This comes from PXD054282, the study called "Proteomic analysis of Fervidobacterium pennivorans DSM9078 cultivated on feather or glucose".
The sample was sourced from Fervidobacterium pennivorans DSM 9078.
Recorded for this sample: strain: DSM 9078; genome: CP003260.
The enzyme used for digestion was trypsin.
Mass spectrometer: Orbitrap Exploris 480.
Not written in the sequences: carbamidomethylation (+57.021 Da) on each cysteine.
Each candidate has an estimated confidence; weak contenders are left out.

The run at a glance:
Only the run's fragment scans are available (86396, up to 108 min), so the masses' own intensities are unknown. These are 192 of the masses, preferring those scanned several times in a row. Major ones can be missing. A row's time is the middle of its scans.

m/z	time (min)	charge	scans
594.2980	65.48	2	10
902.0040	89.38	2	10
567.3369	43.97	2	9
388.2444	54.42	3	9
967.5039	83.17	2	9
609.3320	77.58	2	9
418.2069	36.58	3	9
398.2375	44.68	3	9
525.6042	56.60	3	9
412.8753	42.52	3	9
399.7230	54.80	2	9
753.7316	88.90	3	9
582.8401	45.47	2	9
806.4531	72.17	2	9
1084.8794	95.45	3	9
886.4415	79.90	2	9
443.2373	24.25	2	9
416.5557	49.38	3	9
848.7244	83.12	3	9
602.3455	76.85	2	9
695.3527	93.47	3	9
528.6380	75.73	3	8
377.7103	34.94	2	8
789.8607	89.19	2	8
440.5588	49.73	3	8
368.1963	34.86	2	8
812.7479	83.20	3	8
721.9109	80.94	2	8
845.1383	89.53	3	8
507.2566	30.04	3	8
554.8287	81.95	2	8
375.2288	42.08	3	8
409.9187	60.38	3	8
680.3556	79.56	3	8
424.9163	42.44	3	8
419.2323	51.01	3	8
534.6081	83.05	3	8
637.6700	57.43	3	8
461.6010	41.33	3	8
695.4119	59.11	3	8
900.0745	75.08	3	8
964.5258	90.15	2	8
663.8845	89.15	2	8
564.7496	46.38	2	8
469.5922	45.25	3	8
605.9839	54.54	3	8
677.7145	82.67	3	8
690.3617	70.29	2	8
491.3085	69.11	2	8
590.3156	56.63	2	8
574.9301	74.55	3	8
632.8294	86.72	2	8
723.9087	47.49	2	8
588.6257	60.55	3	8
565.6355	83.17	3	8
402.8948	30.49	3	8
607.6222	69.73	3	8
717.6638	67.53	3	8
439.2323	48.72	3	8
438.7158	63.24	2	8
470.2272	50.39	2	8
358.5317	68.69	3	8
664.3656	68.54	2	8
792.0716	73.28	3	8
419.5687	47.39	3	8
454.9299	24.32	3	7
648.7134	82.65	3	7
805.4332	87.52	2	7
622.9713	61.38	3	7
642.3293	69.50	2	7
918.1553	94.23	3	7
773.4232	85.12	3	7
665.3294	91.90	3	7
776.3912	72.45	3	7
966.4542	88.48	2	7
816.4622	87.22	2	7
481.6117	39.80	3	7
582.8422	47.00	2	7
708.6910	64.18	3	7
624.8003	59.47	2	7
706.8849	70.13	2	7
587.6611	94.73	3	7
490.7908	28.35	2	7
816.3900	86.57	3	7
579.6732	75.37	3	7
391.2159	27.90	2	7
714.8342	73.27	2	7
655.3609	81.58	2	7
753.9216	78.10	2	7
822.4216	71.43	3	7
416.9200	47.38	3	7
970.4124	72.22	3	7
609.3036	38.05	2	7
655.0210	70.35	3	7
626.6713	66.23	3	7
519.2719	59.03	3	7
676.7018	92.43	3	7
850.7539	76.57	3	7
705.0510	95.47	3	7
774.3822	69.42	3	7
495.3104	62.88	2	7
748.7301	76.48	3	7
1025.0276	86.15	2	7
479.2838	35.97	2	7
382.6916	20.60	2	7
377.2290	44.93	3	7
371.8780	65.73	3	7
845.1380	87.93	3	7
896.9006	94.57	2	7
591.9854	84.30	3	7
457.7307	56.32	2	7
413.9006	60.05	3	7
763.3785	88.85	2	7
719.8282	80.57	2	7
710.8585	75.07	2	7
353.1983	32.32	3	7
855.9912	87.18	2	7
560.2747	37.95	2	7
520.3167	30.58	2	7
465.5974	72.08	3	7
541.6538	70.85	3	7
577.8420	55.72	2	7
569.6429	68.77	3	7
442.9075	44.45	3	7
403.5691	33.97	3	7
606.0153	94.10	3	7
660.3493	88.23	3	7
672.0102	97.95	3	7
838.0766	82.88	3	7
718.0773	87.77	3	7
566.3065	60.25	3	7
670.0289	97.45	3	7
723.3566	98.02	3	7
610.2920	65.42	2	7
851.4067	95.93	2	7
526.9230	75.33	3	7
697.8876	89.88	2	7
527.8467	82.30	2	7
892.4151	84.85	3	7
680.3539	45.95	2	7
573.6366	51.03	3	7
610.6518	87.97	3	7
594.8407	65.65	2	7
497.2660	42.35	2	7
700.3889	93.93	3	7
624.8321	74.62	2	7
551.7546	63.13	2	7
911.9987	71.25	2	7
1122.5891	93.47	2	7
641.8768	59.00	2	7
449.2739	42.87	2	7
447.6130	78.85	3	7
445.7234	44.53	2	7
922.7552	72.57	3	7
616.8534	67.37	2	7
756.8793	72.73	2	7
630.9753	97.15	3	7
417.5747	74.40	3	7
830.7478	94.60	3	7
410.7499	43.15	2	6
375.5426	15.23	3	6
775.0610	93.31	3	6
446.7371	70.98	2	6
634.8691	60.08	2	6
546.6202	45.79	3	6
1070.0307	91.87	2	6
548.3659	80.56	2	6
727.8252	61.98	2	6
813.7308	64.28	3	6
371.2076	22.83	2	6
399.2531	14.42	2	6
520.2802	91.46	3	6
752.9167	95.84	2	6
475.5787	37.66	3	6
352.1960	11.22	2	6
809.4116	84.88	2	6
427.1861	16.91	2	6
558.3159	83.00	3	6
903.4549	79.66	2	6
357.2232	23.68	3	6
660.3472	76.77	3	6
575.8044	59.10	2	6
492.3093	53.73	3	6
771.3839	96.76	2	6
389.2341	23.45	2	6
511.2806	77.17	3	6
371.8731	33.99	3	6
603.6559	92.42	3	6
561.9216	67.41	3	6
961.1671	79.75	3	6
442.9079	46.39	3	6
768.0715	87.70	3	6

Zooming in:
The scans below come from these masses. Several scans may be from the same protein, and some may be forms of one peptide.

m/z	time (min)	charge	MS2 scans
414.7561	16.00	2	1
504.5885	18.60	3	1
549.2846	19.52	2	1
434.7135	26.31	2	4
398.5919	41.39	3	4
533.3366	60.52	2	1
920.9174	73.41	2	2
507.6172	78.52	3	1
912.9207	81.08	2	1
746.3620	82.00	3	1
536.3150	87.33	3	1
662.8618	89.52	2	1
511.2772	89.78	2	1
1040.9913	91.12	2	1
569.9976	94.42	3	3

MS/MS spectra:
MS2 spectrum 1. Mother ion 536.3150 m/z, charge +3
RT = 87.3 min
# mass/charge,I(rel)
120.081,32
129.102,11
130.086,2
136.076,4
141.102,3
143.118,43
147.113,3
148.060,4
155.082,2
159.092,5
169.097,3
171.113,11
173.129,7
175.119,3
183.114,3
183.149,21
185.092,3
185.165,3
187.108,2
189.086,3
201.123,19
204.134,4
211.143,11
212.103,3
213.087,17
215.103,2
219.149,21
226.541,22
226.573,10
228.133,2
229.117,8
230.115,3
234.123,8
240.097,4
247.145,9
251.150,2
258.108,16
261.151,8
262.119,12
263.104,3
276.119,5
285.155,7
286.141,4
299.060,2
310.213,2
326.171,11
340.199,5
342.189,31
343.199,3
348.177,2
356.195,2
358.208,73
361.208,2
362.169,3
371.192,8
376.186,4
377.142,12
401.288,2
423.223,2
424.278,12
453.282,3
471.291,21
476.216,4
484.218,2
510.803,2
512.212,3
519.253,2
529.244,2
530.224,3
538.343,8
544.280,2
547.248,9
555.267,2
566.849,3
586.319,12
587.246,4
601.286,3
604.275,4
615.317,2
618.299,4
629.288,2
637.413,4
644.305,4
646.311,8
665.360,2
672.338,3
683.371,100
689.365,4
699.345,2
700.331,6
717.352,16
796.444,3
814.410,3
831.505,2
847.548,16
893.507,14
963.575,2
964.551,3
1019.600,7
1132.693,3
Fragment assignments: y1 +R (175.12); y3 +LI (401.29); y4 +H (538.34); y5 +V (637.41); y7 +PL (847.55); y7++ (424.28); y9 +GD (1019.60); y10 +I (1132.69); y10++ (566.85); b2 +FV (247.15); b3 +E (376.19); a2 (219.15); imm F (120.08)
Assignment: FVEVIGDPLVHLIR
ID confidence: 0.90
Protein: Chemotaxis protein CheA (Ferpe_0477, H9UAS3)

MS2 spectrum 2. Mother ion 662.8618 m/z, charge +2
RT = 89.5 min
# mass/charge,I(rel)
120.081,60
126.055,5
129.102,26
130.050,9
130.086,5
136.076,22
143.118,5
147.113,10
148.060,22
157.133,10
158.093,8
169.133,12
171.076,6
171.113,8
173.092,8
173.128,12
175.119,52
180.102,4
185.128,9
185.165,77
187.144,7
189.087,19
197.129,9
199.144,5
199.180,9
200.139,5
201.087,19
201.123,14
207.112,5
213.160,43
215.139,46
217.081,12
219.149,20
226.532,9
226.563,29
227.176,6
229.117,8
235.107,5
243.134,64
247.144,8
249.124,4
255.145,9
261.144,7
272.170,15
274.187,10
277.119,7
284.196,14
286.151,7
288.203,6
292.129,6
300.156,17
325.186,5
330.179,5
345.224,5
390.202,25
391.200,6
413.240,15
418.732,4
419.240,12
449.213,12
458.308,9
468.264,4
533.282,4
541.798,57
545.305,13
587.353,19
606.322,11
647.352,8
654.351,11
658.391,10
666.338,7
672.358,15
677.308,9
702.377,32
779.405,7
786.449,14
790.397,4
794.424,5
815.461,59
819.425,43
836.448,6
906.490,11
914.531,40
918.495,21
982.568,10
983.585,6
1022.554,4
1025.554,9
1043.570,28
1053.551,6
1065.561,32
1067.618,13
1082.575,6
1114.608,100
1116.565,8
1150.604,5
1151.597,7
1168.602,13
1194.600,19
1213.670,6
Fragment assignments: y1 +R (175.12); y2 +P (272.17); y3 +F (419.24); y6 +FNR (836.45); y6++ (418.73); y7++ +V (468.26); y8++ +F (541.80); y9++ +E (606.32); b2 +IE (243.13); b3 +F (390.20); b7 (906.49); b8 +F (1053.55); b9 +P (1150.60); y1-NH3 (158.09); y2-NH3 (255.15); y5-NH3 (672.36); y6-NH3 (819.43); y7-NH3 (918.50); y8-NH3 (1065.56); y8-NH3++ (533.28); y9-NH3 (1194.60); a2 (215.14); a8 (1025.55); prec-NH3++ (654.35); imm F (120.08)
Assignment: IEFVFNRFPR
ID confidence: 0.99
Protein: Chemotaxis protein CheA (Ferpe_0477, H9UAS3)

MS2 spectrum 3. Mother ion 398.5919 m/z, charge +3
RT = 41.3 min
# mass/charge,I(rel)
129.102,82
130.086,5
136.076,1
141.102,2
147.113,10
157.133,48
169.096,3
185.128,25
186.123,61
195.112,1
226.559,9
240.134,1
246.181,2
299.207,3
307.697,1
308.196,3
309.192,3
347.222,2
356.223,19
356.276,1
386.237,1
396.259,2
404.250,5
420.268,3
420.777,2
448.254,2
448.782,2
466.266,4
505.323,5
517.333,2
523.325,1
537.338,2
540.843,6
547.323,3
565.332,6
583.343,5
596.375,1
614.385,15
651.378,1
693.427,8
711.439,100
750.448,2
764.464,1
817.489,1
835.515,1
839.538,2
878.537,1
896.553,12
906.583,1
Fragment assignments: y1 +K (147.11); y2 +V (246.18); y4 +GT (404.25); y5 +I (517.33); y6 +P (614.39); y6++ (307.70); y7 +P (711.44); y7++ (356.22); y8 +K (839.54); y8++ (420.27); y9 +G (896.55); y9++ (448.78); y10++ +L (505.32); y11++ +A (540.84); b2 +IA (185.13); y1-H2O (129.10); y1-NH3 (130.09); y4-H2O (386.24); y6-H2O (596.38); y7-H2O (693.43); y7-H2O++ (347.22); y9-H2O (878.54); a2 (157.13); internal-GK (186.12); internal-PP (195.11); internal-LGK (299.21); internal-PPI (308.20); internal-LGKP (396.26); internal-PPIGT (466.27); internal-PPIGTV (565.33)
Assignment: IALGKPPIGTVK
ID confidence: 0.99
Protein: Chemotaxis protein CheA (Ferpe_0477, H9UAS3)

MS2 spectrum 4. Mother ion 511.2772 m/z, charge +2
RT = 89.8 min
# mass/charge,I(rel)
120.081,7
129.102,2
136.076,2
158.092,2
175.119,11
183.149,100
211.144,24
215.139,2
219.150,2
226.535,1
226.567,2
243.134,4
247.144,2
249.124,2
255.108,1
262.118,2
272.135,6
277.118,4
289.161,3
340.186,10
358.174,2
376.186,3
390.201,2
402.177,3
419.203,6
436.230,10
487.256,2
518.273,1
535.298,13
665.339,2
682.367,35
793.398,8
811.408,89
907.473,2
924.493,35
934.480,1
Fragment assignments: y1 +R (175.12); y2 +N (289.16); y3 +F (436.23); y4 +V (535.30); y5 +F (682.37); y6 +E (811.41); y7 +I (924.49); b2 +PI (211.14); b3 +E (340.19); b4 +F (487.26); y1-NH3 (158.09); y2-NH3 (272.14); y3-NH3 (419.20); y4-NH3 (518.27); y5-NH3 (665.34); y6-H2O (793.40); y7-NH3 (907.47); a2 (183.15); internal-IE-CO (215.14); internal-FV-CO (219.15); internal-IE (243.13); internal-FV (247.14); internal-EF-CO (249.12); internal-FN (262.12); internal-EF (277.12); internal-EFV-H2O (358.17); internal-EFV (376.19); internal-IEF (390.20); imm F (120.08)
Assignment: PIEFVFNR
ID confidence: 0.99
Protein: Chemotaxis protein CheA (Ferpe_0477, H9UAS3)

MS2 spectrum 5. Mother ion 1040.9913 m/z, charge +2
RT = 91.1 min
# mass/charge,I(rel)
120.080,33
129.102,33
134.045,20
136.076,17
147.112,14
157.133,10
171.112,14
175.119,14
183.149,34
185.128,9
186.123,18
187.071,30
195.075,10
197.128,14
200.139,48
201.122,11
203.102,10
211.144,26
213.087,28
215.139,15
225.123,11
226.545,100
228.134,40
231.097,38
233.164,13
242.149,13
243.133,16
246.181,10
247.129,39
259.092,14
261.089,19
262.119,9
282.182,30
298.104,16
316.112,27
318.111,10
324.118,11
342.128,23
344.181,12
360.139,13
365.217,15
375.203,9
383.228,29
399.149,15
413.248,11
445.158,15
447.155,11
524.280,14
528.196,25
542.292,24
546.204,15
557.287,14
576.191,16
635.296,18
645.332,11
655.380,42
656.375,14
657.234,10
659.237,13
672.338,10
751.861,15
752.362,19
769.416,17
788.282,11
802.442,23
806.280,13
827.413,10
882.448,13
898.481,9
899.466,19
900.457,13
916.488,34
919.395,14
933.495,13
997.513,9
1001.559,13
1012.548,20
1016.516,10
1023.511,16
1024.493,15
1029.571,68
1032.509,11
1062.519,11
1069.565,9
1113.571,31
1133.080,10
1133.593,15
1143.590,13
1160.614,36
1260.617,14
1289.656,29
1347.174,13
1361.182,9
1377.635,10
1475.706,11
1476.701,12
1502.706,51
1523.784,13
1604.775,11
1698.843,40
Fragment assignments: y1 +D (134.05); y2 +L (247.13); b2 +NL (228.13); b4 +GK (413.25); b5 +E (542.29); b6 +I (655.38); b7 +N (769.42); b8 +F (916.49); b9 +I (1029.57); b10 +M (1160.61); b11 +E (1289.66); b11++ (645.33); b13 +GE (1475.71); b14 +E (1604.78); b5-H2O (524.28); b8-H2O (898.48); b8-NH3 (899.47); b9-NH3 (1012.55); b10-NH3 (1143.59); a2 (200.14); internal-EGE-H2O (298.10); internal-EGE (316.11); internal-MEG (318.11); internal-EET-H2O (342.13); internal-TEL (344.18); internal-EET (360.14); internal-INF (375.20); internal-EGEE (445.16); internal-MEGE (447.16); imm F (120.08); b13 M+1 (1476.70)
Assignment: NLGKEINFIMEGEETELD
ID confidence: 0.99
Protein: Chemotaxis protein CheA (Ferpe_0477, H9UAS3)

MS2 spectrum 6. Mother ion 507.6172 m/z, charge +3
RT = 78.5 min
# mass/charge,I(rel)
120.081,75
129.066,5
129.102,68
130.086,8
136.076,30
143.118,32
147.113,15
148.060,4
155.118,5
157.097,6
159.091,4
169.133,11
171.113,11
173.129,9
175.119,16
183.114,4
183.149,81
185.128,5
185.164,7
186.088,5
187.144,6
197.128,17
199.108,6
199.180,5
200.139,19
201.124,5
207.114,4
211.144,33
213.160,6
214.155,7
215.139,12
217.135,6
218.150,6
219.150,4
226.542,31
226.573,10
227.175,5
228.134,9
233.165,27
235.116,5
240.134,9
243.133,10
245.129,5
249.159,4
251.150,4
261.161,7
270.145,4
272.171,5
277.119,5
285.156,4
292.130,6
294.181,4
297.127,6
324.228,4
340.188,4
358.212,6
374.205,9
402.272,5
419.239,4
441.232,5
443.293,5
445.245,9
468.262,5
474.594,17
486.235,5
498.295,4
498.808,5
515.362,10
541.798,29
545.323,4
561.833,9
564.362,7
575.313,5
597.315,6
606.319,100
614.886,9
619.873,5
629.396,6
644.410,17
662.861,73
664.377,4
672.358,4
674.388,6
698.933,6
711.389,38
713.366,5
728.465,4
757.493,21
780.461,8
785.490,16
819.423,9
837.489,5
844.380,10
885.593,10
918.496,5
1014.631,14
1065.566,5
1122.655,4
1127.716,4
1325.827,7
Relative to scan 2, this peptide measures about 196.12 Da heavier. Recurring here: that scan's y1, y2, y3, y7++, y8++ and y9++.
Fragment assignments: y1 +R (175.12); y2 +P (272.17); y3 +F (419.24); y7++ (468.26); y8++ +F (541.80); y9++ +E (606.32); y10++ +I (662.86); y11++ +P (711.39); y11+++ (474.59); b2 +VP (197.13); y5-NH3 (672.36); y6-NH3 (819.42); y7-NH3 (918.50); y8-NH3 (1065.57); y9-H2O++ (597.32); a2 (169.13); internal-PIE (340.19); imm F (120.08)
Assignment: VPIEFVFNRFPR
ID confidence: 0.99
Protein: Chemotaxis protein CheA (Ferpe_0477, H9UAS3)

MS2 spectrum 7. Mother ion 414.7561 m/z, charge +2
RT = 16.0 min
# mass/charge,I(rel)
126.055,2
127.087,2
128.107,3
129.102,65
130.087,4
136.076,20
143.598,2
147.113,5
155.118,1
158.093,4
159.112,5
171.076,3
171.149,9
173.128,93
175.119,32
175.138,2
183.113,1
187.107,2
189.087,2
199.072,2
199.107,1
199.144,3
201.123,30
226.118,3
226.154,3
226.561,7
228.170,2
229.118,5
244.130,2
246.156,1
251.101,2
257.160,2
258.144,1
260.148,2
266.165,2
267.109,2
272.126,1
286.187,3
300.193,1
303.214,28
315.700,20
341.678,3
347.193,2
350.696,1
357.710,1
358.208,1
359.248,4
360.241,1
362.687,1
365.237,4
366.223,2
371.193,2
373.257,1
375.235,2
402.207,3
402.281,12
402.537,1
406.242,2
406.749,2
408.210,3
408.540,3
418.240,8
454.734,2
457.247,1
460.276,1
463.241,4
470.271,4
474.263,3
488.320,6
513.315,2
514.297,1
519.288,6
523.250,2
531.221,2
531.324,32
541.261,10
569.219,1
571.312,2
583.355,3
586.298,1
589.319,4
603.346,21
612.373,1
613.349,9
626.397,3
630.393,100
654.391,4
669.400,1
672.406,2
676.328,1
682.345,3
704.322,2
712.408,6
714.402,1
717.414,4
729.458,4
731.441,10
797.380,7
Fragment assignments: y1 +R (175.12); y2 +A (246.16); y4 +DL (474.26); b2 +VV (199.14); b4 +RD (470.27); b5 +L (583.36); b6 +A (654.39); y1-NH3 (158.09); y6-NH3 (712.41); a2 (171.15); a6 (626.40); prec-NH3++ (406.24)
Assignment: VVRDLAR
ID confidence: 0.90
Protein: Chemotaxis protein CheA (Ferpe_0477, H9UAS3)
Looks chimeric with: PKDITVR, charge 2, m/z 414.75; its peaks: b2 (226.15); y3 (375.24); y4 (488.32); y5 (603.35); y6 (731.44)

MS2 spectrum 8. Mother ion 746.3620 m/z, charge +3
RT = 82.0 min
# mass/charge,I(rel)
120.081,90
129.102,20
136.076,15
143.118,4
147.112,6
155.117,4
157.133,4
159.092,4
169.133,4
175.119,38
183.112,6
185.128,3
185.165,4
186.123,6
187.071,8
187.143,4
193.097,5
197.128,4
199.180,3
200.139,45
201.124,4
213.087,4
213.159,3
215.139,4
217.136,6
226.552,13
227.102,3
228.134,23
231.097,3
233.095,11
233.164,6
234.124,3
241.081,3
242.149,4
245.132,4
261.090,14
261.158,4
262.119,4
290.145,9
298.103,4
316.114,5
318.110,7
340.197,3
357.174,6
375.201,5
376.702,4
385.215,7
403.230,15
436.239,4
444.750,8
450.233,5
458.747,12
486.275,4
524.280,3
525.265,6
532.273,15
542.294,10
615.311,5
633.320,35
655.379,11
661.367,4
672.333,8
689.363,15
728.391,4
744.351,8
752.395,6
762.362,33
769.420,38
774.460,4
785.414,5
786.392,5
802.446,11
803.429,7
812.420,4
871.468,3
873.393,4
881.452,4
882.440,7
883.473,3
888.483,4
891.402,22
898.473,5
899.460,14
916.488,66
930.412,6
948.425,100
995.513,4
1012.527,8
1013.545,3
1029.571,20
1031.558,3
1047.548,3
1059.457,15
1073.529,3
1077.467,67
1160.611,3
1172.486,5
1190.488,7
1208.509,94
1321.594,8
Compared with scan 5, this peptide measures about 156.10 Da heavier. Recurring here: scan 5's b2, b5, b6, b7, b8, b9 and b10. Shifted by that mass: scan 5's y1 to 290.15 (y2 here), y2 to 403.23 (y3 here).
Fragment assignments: y1 +R (175.12); y2 +D (290.15); y3 +L (403.23); y4 +E (532.27); y5 +T (633.32); y6 +E (762.36); y7 +E (891.40); y8 +G (948.43); y9 +E (1077.47); y10 +M (1208.51); y11 +I (1321.59); b2 +NL (228.13); b5 +GKE (542.29); b6 +I (655.38); b7 +N (769.42); b7++ (385.22); b8 +F (916.49); b8++ (458.75); b9 +I (1029.57); b10 +M (1160.61); y5-H2O (615.31); y6-H2O (744.35); y7-H2O (873.39); y8-H2O (930.41); y9-H2O (1059.46); y10-H2O (1190.49); b5-H2O (524.28); b5-NH3 (525.27); b7-NH3 (752.40); b7-NH3++ (376.70); b8-H2O (898.47); b8-NH3 (899.46); b8-NH3++ (450.23); a2 (200.14); internal-GK (186.12); internal-EG (187.07); internal-ET-H2O (213.09); internal-IM-CO (217.14); internal-ET (231.10); internal-ME-CO (233.10); internal-FI-CO (233.16); internal-NF-CO (234.12); internal-IM (245.13); internal-ME (261.09); internal-FI (261.16); internal-NF (262.12); internal-EGE-H2O (298.10); internal-EGE (316.11); internal-MEG (318.11); internal-EIN (357.17); internal-INF (375.20); imm F (120.08)
Assignment: NLGKEINFIMEGEETELDR
ID confidence: 0.99
Protein: Chemotaxis protein CheA (Ferpe_0477, H9UAS3)

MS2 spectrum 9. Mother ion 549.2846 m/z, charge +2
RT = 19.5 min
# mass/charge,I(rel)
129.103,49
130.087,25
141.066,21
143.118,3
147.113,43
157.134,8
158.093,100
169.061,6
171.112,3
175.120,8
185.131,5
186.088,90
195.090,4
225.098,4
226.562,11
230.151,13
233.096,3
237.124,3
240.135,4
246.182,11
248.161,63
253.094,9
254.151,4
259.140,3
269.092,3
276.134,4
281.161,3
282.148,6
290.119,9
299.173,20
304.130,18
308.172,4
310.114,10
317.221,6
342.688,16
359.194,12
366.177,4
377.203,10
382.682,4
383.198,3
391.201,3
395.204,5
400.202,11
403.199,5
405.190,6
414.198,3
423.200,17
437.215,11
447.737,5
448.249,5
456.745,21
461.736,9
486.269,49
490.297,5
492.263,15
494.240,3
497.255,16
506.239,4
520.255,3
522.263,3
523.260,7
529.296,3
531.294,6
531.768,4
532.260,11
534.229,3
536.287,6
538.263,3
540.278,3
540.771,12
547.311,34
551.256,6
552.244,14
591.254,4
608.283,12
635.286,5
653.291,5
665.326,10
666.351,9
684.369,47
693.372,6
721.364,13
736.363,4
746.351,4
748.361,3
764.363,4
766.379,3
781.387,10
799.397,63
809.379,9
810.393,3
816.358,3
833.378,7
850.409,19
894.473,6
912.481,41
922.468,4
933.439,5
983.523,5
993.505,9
Fragment assignments: y1 +K (147.11); y2 +T (248.16); y3 +E (377.20); y5 +GI (547.31); y6 +H (684.37); y6++ (342.69); y7 +D (799.40); y7++ (400.20); y8 +I (912.48); y8++ (456.75); y9 +A (983.52); y9++ (492.26); b2 +NA (186.09); b3 +I (299.17); b4 +D (414.20); b5 +H (551.26); b5++ (276.13); b6 +G (608.28); b7 +I (721.36); b8 +E (850.41); y1-H2O (129.10); y1-NH3 (130.09); y2-H2O (230.15); y3-H2O (359.19); y5-H2O (529.30); y7-H2O (781.39); y7-H2O++ (391.20); y8-H2O (894.47); y8-H2O++ (447.74); b2-NH3 (169.06); b3-H2O (281.16); b3-NH3 (282.15); b5-NH3 (534.23); b6-NH3 (591.25); b8-NH3 (833.38); b9-H2O (933.44); a2 (158.09); a5 (523.26); a7 (693.37); prec-H2O++ (540.28); prec-NH3++ (540.77); internal-GI-CO (143.12); internal-AI-CO (157.13); internal-GI (171.11); internal-AI (185.13); internal-HG (195.09); internal-DH-CO (225.10); internal-DH (253.09); internal-HGI (308.17); internal-DHG (310.11); internal-IDH (366.18); internal-IDHG (423.20); internal-AIDH (437.22)
Assignment: NAIDHGIETK
ID confidence: 0.99
Protein: Chemotaxis protein CheA (Ferpe_0477, H9UAS3)

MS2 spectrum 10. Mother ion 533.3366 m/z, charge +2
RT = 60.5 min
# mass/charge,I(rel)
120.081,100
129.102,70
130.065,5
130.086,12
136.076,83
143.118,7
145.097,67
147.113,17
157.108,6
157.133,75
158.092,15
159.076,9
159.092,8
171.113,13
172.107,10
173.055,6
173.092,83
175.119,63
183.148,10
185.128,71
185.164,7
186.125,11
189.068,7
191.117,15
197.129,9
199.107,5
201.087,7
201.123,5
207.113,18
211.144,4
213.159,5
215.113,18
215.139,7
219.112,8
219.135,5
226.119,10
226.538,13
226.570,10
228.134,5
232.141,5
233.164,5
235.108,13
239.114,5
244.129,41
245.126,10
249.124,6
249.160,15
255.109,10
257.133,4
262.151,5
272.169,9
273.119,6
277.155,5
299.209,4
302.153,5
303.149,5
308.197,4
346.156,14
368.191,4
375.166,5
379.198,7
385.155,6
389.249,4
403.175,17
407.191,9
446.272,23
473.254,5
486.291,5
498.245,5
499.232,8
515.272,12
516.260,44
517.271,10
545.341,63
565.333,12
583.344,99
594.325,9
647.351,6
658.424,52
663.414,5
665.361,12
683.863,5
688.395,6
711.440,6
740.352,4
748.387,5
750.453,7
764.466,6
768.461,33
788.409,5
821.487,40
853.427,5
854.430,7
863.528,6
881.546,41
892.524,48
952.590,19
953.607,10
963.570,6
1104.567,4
Compared with scan 3, the neutral mass is about 128.10 Da lighter. Shared peaks include scan 3's b2. Shifted by that mass: that scan's y6 to 486.29 (y5 here), y7 to 583.34 (y6 here), y8 to 711.44 (y7 here), y9 to 768.46 (y8 here).
Fragment assignments: y2 +TV (219.14); y5 +PIG (486.29); y6 +P (583.34); y7 +K (711.44); y8 +G (768.46); y9 +L (881.55); y10 +A (952.59); b2 +IA (185.13); y2-H2O (201.12); y6-H2O (565.33); y8-H2O (750.45); y9-H2O (863.53); b5-H2O++ (233.16); a2 (157.13); internal-LGK (299.21); internal-PPI (308.20)
Assignment: IALGKPPIGTV
ID confidence: 0.99
Protein: Chemotaxis protein CheA (Ferpe_0477, H9UAS3)

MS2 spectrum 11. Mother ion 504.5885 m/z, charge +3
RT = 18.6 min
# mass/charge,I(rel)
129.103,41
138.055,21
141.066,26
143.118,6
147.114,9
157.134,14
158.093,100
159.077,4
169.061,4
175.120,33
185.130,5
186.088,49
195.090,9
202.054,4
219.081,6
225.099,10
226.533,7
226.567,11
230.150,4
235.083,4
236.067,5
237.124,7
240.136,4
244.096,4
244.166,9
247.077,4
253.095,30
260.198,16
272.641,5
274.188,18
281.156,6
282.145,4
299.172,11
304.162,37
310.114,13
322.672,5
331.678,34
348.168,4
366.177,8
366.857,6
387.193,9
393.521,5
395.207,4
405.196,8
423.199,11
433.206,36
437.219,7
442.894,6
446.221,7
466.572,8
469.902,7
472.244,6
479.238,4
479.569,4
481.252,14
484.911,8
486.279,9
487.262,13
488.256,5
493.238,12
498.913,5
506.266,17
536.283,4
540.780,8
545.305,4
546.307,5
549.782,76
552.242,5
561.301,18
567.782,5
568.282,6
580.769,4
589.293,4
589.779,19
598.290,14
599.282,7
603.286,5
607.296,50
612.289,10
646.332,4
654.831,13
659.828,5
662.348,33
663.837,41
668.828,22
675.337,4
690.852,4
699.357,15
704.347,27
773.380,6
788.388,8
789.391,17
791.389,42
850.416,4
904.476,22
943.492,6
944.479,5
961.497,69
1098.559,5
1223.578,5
Relative to scan 9, this peptide measures about 414.19 Da heavier. Recurring here: that scan's b2, b3 and b8. Shifted by that mass: scan 9's y1 to 561.30 (y4 here), y2 to 662.35 (y5 here), y3 to 791.39 (y6 here), y5 to 961.50 (y8 here), y6 to 1098.56 (y9 here).
Fragment assignments: y1 +R (175.12); y2 +E (304.16); y3 +E (433.21); y4 +K (561.30); y4++ (281.16); y5 +T (662.35); y5++ (331.68); y6 +E (791.39); y7 +I (904.48); y8 +G (961.50); y8++ (481.25); y9 +H (1098.56); y9++ (549.78); y10++ +D (607.30); y11++ +I (663.84); y11+++ (442.89); y12++ +A (699.36); y12+++ (466.57); b2 +NA (186.09); b3 +I (299.17); b8 (850.42); y4-NH3++ (272.64); y5-H2O++ (322.67); y6-H2O (773.38); y6-H2O++ (387.19); y8-H2O (943.49); y8-NH3 (944.48); y8-H2O++ (472.24); y9-H2O++ (540.78); y10-H2O++ (598.29); y11-H2O++ (654.83); b2-NH3 (169.06); b3-NH3 (282.15); a2 (158.09); prec-NH3+++ (498.91); internal-AI-CO (157.13); internal-AI (185.13); internal-HG (195.09); internal-DH-CO (225.10); internal-TK (230.15); internal-DH (253.10); internal-DHG (310.11); internal-IDH (366.18); internal-IDHG (423.20); internal-AIDH (437.22)
Assignment: NAIDHGIETKEER
ID confidence: 0.99
Protein: Chemotaxis protein CheA (Ferpe_0477, H9UAS3)

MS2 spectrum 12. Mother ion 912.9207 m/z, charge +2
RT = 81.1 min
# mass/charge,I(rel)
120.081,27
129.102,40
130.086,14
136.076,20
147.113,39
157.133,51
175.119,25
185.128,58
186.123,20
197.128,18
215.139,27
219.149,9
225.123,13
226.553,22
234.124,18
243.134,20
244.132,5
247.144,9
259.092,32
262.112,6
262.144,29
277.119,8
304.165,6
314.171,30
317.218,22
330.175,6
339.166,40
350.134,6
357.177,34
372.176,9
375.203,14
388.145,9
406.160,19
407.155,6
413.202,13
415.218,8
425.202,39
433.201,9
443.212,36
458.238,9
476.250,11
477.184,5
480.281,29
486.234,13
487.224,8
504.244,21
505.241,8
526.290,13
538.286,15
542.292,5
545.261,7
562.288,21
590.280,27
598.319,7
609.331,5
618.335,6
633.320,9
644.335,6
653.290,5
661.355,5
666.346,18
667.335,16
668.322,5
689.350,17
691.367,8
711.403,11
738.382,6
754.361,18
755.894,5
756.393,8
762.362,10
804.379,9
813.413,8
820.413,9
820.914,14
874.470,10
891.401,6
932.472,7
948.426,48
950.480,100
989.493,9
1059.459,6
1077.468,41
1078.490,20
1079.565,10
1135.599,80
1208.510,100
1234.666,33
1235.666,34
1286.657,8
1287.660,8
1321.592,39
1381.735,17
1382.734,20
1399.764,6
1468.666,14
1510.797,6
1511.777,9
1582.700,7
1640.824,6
Against scan 8, this peptide measures about 412.24 Da lighter. Recurring here: scan 8's y1, y5, y6, y7, y8, y9, y10 and y11. Moved by the same mass: scan 8's b6 to 243.13 (b2 here), b7 to 357.18 (b3 here), b8 to 504.24 (b4 here).
Fragment assignments: y1 +R (175.12); y5 (633.32); y6 +E (762.36); y7 +E (891.40); y8 +G (948.43); y9 +E (1077.47); y10 +M (1208.51); y11 +I (1321.59); y12 +F (1468.67); y13 +N (1582.70); b2 +EI (243.13); b3 +N (357.18); b4 +F (504.24); y9-H2O (1059.46); b2-H2O (225.12); b3-H2O (339.17); b4-H2O (486.23); b4-NH3 (487.22); a2 (215.14); a4 (476.25); internal-INF (375.20); imm F (120.08)
Assignment: EINFIMEGEETELDR
ID confidence: 0.99
Protein: Chemotaxis protein CheA (Ferpe_0477, H9UAS3)

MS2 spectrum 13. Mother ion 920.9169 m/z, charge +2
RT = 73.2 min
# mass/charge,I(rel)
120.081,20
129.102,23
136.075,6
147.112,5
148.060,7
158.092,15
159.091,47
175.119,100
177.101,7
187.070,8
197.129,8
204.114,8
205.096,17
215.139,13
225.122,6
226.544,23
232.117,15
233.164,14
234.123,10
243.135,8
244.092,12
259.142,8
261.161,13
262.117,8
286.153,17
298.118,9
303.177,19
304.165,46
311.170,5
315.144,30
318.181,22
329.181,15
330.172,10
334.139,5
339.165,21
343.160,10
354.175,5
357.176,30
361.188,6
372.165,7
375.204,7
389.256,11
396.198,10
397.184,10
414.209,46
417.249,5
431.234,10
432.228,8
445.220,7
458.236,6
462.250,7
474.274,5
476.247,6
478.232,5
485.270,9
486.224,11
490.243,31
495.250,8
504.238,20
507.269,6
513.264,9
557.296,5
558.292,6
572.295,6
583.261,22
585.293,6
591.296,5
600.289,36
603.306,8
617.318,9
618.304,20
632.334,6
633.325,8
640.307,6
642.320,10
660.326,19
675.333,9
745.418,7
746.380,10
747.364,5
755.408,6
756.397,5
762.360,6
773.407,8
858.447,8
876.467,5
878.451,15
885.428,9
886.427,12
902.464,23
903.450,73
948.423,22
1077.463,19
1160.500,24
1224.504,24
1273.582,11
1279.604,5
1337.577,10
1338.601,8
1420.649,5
Relative to scan 12, this peptide measures about 15.99 Da heavier. Recurring here: that scan's b2, b3, b4, y1, y5, y6, y8 and y9. Moved by the same mass: that scan's y10 to 1224.50, y11 to 1337.58.
Fragment assignments: y1 +R (175.12); y5 (633.33); y6 +E (762.36); y8 +GE (948.42); y9 +E (1077.46); y10 +M(ox) (1224.50); y11 +I (1337.58); b2 +EI (243.14); b3 +N (357.18); b4 +F (504.24); b5 +I (617.32); y1-NH3 (158.09); y10-CH4SO (1160.50); y11-CH4SO (1273.58); y12-CH4SO (1420.65); b2-H2O (225.12); b3-H2O (339.17); b8-CH4SO (886.43); a2 (215.14); a3 (329.18); a4 (476.25); internal-INF (375.20); imm F (120.08)
Assignment: EINFIM(ox)EGEETELDR
ID confidence: 0.99
Protein: Chemotaxis protein CheA (Ferpe_0477, H9UAS3)

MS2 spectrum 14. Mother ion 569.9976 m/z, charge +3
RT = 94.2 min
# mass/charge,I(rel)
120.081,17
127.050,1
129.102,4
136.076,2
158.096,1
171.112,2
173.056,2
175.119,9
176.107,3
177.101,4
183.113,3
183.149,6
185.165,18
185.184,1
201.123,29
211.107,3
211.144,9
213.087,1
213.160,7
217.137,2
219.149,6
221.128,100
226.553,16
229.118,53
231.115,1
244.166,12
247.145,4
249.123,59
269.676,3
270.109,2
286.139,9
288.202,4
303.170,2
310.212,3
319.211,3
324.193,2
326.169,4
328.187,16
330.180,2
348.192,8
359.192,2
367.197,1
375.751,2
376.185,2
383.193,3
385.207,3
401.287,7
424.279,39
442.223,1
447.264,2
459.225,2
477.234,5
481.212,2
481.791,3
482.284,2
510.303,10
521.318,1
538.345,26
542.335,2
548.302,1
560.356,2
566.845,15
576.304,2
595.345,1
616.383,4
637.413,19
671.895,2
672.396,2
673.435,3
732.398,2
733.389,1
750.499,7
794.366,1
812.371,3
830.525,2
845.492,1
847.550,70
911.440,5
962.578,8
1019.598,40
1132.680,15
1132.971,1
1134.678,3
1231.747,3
Against scan 1, the neutral mass is about 101.05 Da heavier. Shared peaks include scan 1's y3, y4, y5, y7, y7++, y9, y10 and y10++. Moved by the same mass: that scan's b2 to 348.19 (b3 here), b3 to 477.23 (b4 here).
Fragment assignments: y1 +R (175.12); y2 +I (288.20); y3 +L (401.29); y4 +H (538.35); y4++ (269.68); y5 +V (637.41); y5++ (319.21); y6 +L (750.50); y6++ (375.75); y7 +P (847.55); y7++ (424.28); y8 +D (962.58); y8++ (481.79); y9 +G (1019.60); y9++ (510.30); y10 +I (1132.68); y10++ (566.85); y11 +V (1231.75); y11++ (616.38); b2 +TF (249.12); b3 +V (348.19); b4 +E (477.23); b5 +V (576.30); y4-NH3 (521.32); y7-NH3 (830.53); y12-H2O++ (671.90); b2-H2O (231.12); b3-H2O (330.18); b4-H2O (459.23); a2 (221.13); internal-IG (171.11); internal-GD (173.06); internal-PL-CO (183.15); internal-VI-CO (185.17); internal-VE-CO (201.12); internal-VE-H2O (211.11); internal-PL (211.14); internal-DP (213.09); internal-VI (213.16); internal-FV-CO (219.15); internal-VE (229.12); internal-FV (247.15); internal-GDP (270.11); internal-IGD (286.14); internal-PLV (310.21); internal-DPL (326.17); internal-VEV (328.19); internal-FVE (376.19); internal-IGDP (383.19); internal-VIGD (385.21); internal-PLVHL (560.36); internal-PLVHLI (673.44); imm F (120.08); y12-H2O++ M+1 (672.40)
Assignment: TFVEVIGDPLVHLIR
ID confidence: 0.99
Protein: Chemotaxis protein CheA (Ferpe_0477, H9UAS3)

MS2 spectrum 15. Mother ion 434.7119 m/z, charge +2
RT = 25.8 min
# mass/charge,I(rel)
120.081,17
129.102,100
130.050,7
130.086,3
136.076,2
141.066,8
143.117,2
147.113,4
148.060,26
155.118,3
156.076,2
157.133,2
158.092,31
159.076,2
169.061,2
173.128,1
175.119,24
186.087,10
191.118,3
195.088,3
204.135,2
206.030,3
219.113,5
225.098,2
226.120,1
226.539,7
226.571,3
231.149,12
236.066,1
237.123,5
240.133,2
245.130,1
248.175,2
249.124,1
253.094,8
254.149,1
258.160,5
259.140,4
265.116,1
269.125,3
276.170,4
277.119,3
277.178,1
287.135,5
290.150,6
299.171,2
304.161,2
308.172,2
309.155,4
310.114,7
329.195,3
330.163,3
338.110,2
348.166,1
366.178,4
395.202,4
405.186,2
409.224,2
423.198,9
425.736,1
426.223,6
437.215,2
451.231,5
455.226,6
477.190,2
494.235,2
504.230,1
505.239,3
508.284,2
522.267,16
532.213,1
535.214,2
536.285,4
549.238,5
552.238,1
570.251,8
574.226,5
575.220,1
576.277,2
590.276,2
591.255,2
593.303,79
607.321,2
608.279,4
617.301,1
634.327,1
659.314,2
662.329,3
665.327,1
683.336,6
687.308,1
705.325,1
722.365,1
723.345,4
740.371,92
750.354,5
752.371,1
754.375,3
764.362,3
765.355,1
Relative to scan 9, the neutral mass is about 229.15 Da lighter. The peaks in common include that scan's b2, b3 and b6. Shifted by that mass: that scan's y3 to 148.06 (y1 here), y6 to 455.23 (y4 here), y7 to 570.25 (y5 here), y8 to 683.34 (y6 here), y9 to 754.38 (y7 here).
Fragment assignments: y1 +E (148.06); y4 +HGI (455.23); y5 +D (570.25); y6 +I (683.34); y7 +A (754.38); b2 +NA (186.09); b3 +I (299.17); b6 +DHG (608.28); y1-H2O (130.05); y4-H2O (437.22); y4-H2O++ (219.11); y5-H2O (552.24); y6-H2O (665.33); b2-NH3 (169.06); b6-NH3 (591.26); a2 (158.09)
Assignment: NAIDHGIE
ID confidence: 0.99
Protein: Chemotaxis protein CheA (Ferpe_0477, H9UAS3)

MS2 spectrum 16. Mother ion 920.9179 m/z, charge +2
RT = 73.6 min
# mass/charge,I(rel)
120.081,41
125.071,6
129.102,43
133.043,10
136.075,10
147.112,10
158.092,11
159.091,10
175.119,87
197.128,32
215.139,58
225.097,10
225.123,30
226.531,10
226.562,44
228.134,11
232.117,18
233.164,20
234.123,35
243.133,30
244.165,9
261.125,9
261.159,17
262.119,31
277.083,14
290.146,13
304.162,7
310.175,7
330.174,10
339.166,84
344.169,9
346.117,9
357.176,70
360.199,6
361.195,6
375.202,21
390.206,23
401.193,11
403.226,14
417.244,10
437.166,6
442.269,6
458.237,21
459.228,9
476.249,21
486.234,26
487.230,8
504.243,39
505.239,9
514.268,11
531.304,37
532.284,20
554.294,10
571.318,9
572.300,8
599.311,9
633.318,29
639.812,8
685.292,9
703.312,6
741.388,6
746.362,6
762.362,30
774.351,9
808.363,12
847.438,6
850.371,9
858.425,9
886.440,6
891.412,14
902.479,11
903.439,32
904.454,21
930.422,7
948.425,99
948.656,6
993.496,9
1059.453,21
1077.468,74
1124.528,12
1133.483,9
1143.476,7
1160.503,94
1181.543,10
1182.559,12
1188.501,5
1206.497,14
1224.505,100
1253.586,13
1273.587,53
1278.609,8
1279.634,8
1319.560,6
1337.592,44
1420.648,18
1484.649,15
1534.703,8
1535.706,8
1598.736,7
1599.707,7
Same precursor as scan 13 and at about the same time. Recurring here: scan 13's b4, y1, y5, y6, y8, y9, y10 and y11.
Fragment assignments: y1 +R (175.12); y2 +D (290.15); y3 +L (403.23); y5 +TE (633.32); y6 +E (762.36); y7 +E (891.41); y8 +G (948.43); y9 +E (1077.47); y10 +M(ox) (1224.51); y11 +I (1337.59); y12 +F (1484.65); b2 +EI (243.13); b3 +N (357.18); b4 +F (504.24); y1-NH3 (158.09); y4-H2O (514.27); y8-H2O (930.42); y9-H2O (1059.45); y10-CH4SO (1160.50); y10-H2O (1206.50); y11-CH4SO (1273.59); y11-H2O (1319.56); y12-CH4SO (1420.65); y13-CH4SO (1534.70); b2-H2O (225.12); b3-H2O (339.17); b4-H2O (486.23); b5-H2O (599.31); b6-H2O (746.36); a2 (215.14); a4 (476.25); internal-IN (228.13); internal-FI-CO (233.16); internal-NF-CO (234.12); internal-IM(ox) (261.13); internal-FI (261.16); internal-NF (262.12); internal-M(ox)E (277.08); internal-INF (375.20); imm F (120.08); y13-CH4SO M+1 (1535.71)
Assignment: EINFIM(ox)EGEETELDR
ID confidence: 0.99
Protein: Chemotaxis protein CheA (Ferpe_0477, H9UAS3)

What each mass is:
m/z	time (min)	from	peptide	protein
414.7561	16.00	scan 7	VVRDLAR	Chemotaxis protein CheA (H9UAS3)
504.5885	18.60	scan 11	NAIDHGIETKEER	Chemotaxis protein CheA (H9UAS3)
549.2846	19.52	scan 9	NAIDHGIETK	Chemotaxis protein CheA (H9UAS3)
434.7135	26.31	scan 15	NAIDHGIE	Chemotaxis protein CheA (H9UAS3)
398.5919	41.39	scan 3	IALGKPPIGTVK	Chemotaxis protein CheA (H9UAS3)
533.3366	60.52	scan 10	IALGKPPIGTV	Chemotaxis protein CheA (H9UAS3)
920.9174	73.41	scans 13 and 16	EINFIM(ox)EGEETELDR	Chemotaxis protein CheA (H9UAS3)
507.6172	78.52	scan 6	VPIEFVFNRFPR	Chemotaxis protein CheA (H9UAS3)
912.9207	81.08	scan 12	EINFIMEGEETELDR	Chemotaxis protein CheA (H9UAS3)
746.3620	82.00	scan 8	NLGKEINFIMEGEETELDR	Chemotaxis protein CheA (H9UAS3)
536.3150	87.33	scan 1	FVEVIGDPLVHLIR	Chemotaxis protein CheA (H9UAS3)
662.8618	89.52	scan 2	IEFVFNRFPR	Chemotaxis protein CheA (H9UAS3)
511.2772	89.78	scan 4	PIEFVFNR	Chemotaxis protein CheA (H9UAS3)
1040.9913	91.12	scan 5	NLGKEINFIMEGEETELD	Chemotaxis protein CheA (H9UAS3)
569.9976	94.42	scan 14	TFVEVIGDPLVHLIR	Chemotaxis protein CheA (H9UAS3)

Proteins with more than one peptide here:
- Scans 1, 2, 3, 4, 5, 6, 7, 8, 9, 10, 11, 12, 13, 14, 15 and 16: 14 peptides of Chemotaxis protein CheA (Ferpe_0477, H9UAS3). These scans cover residues 363-440 of its 681 residues.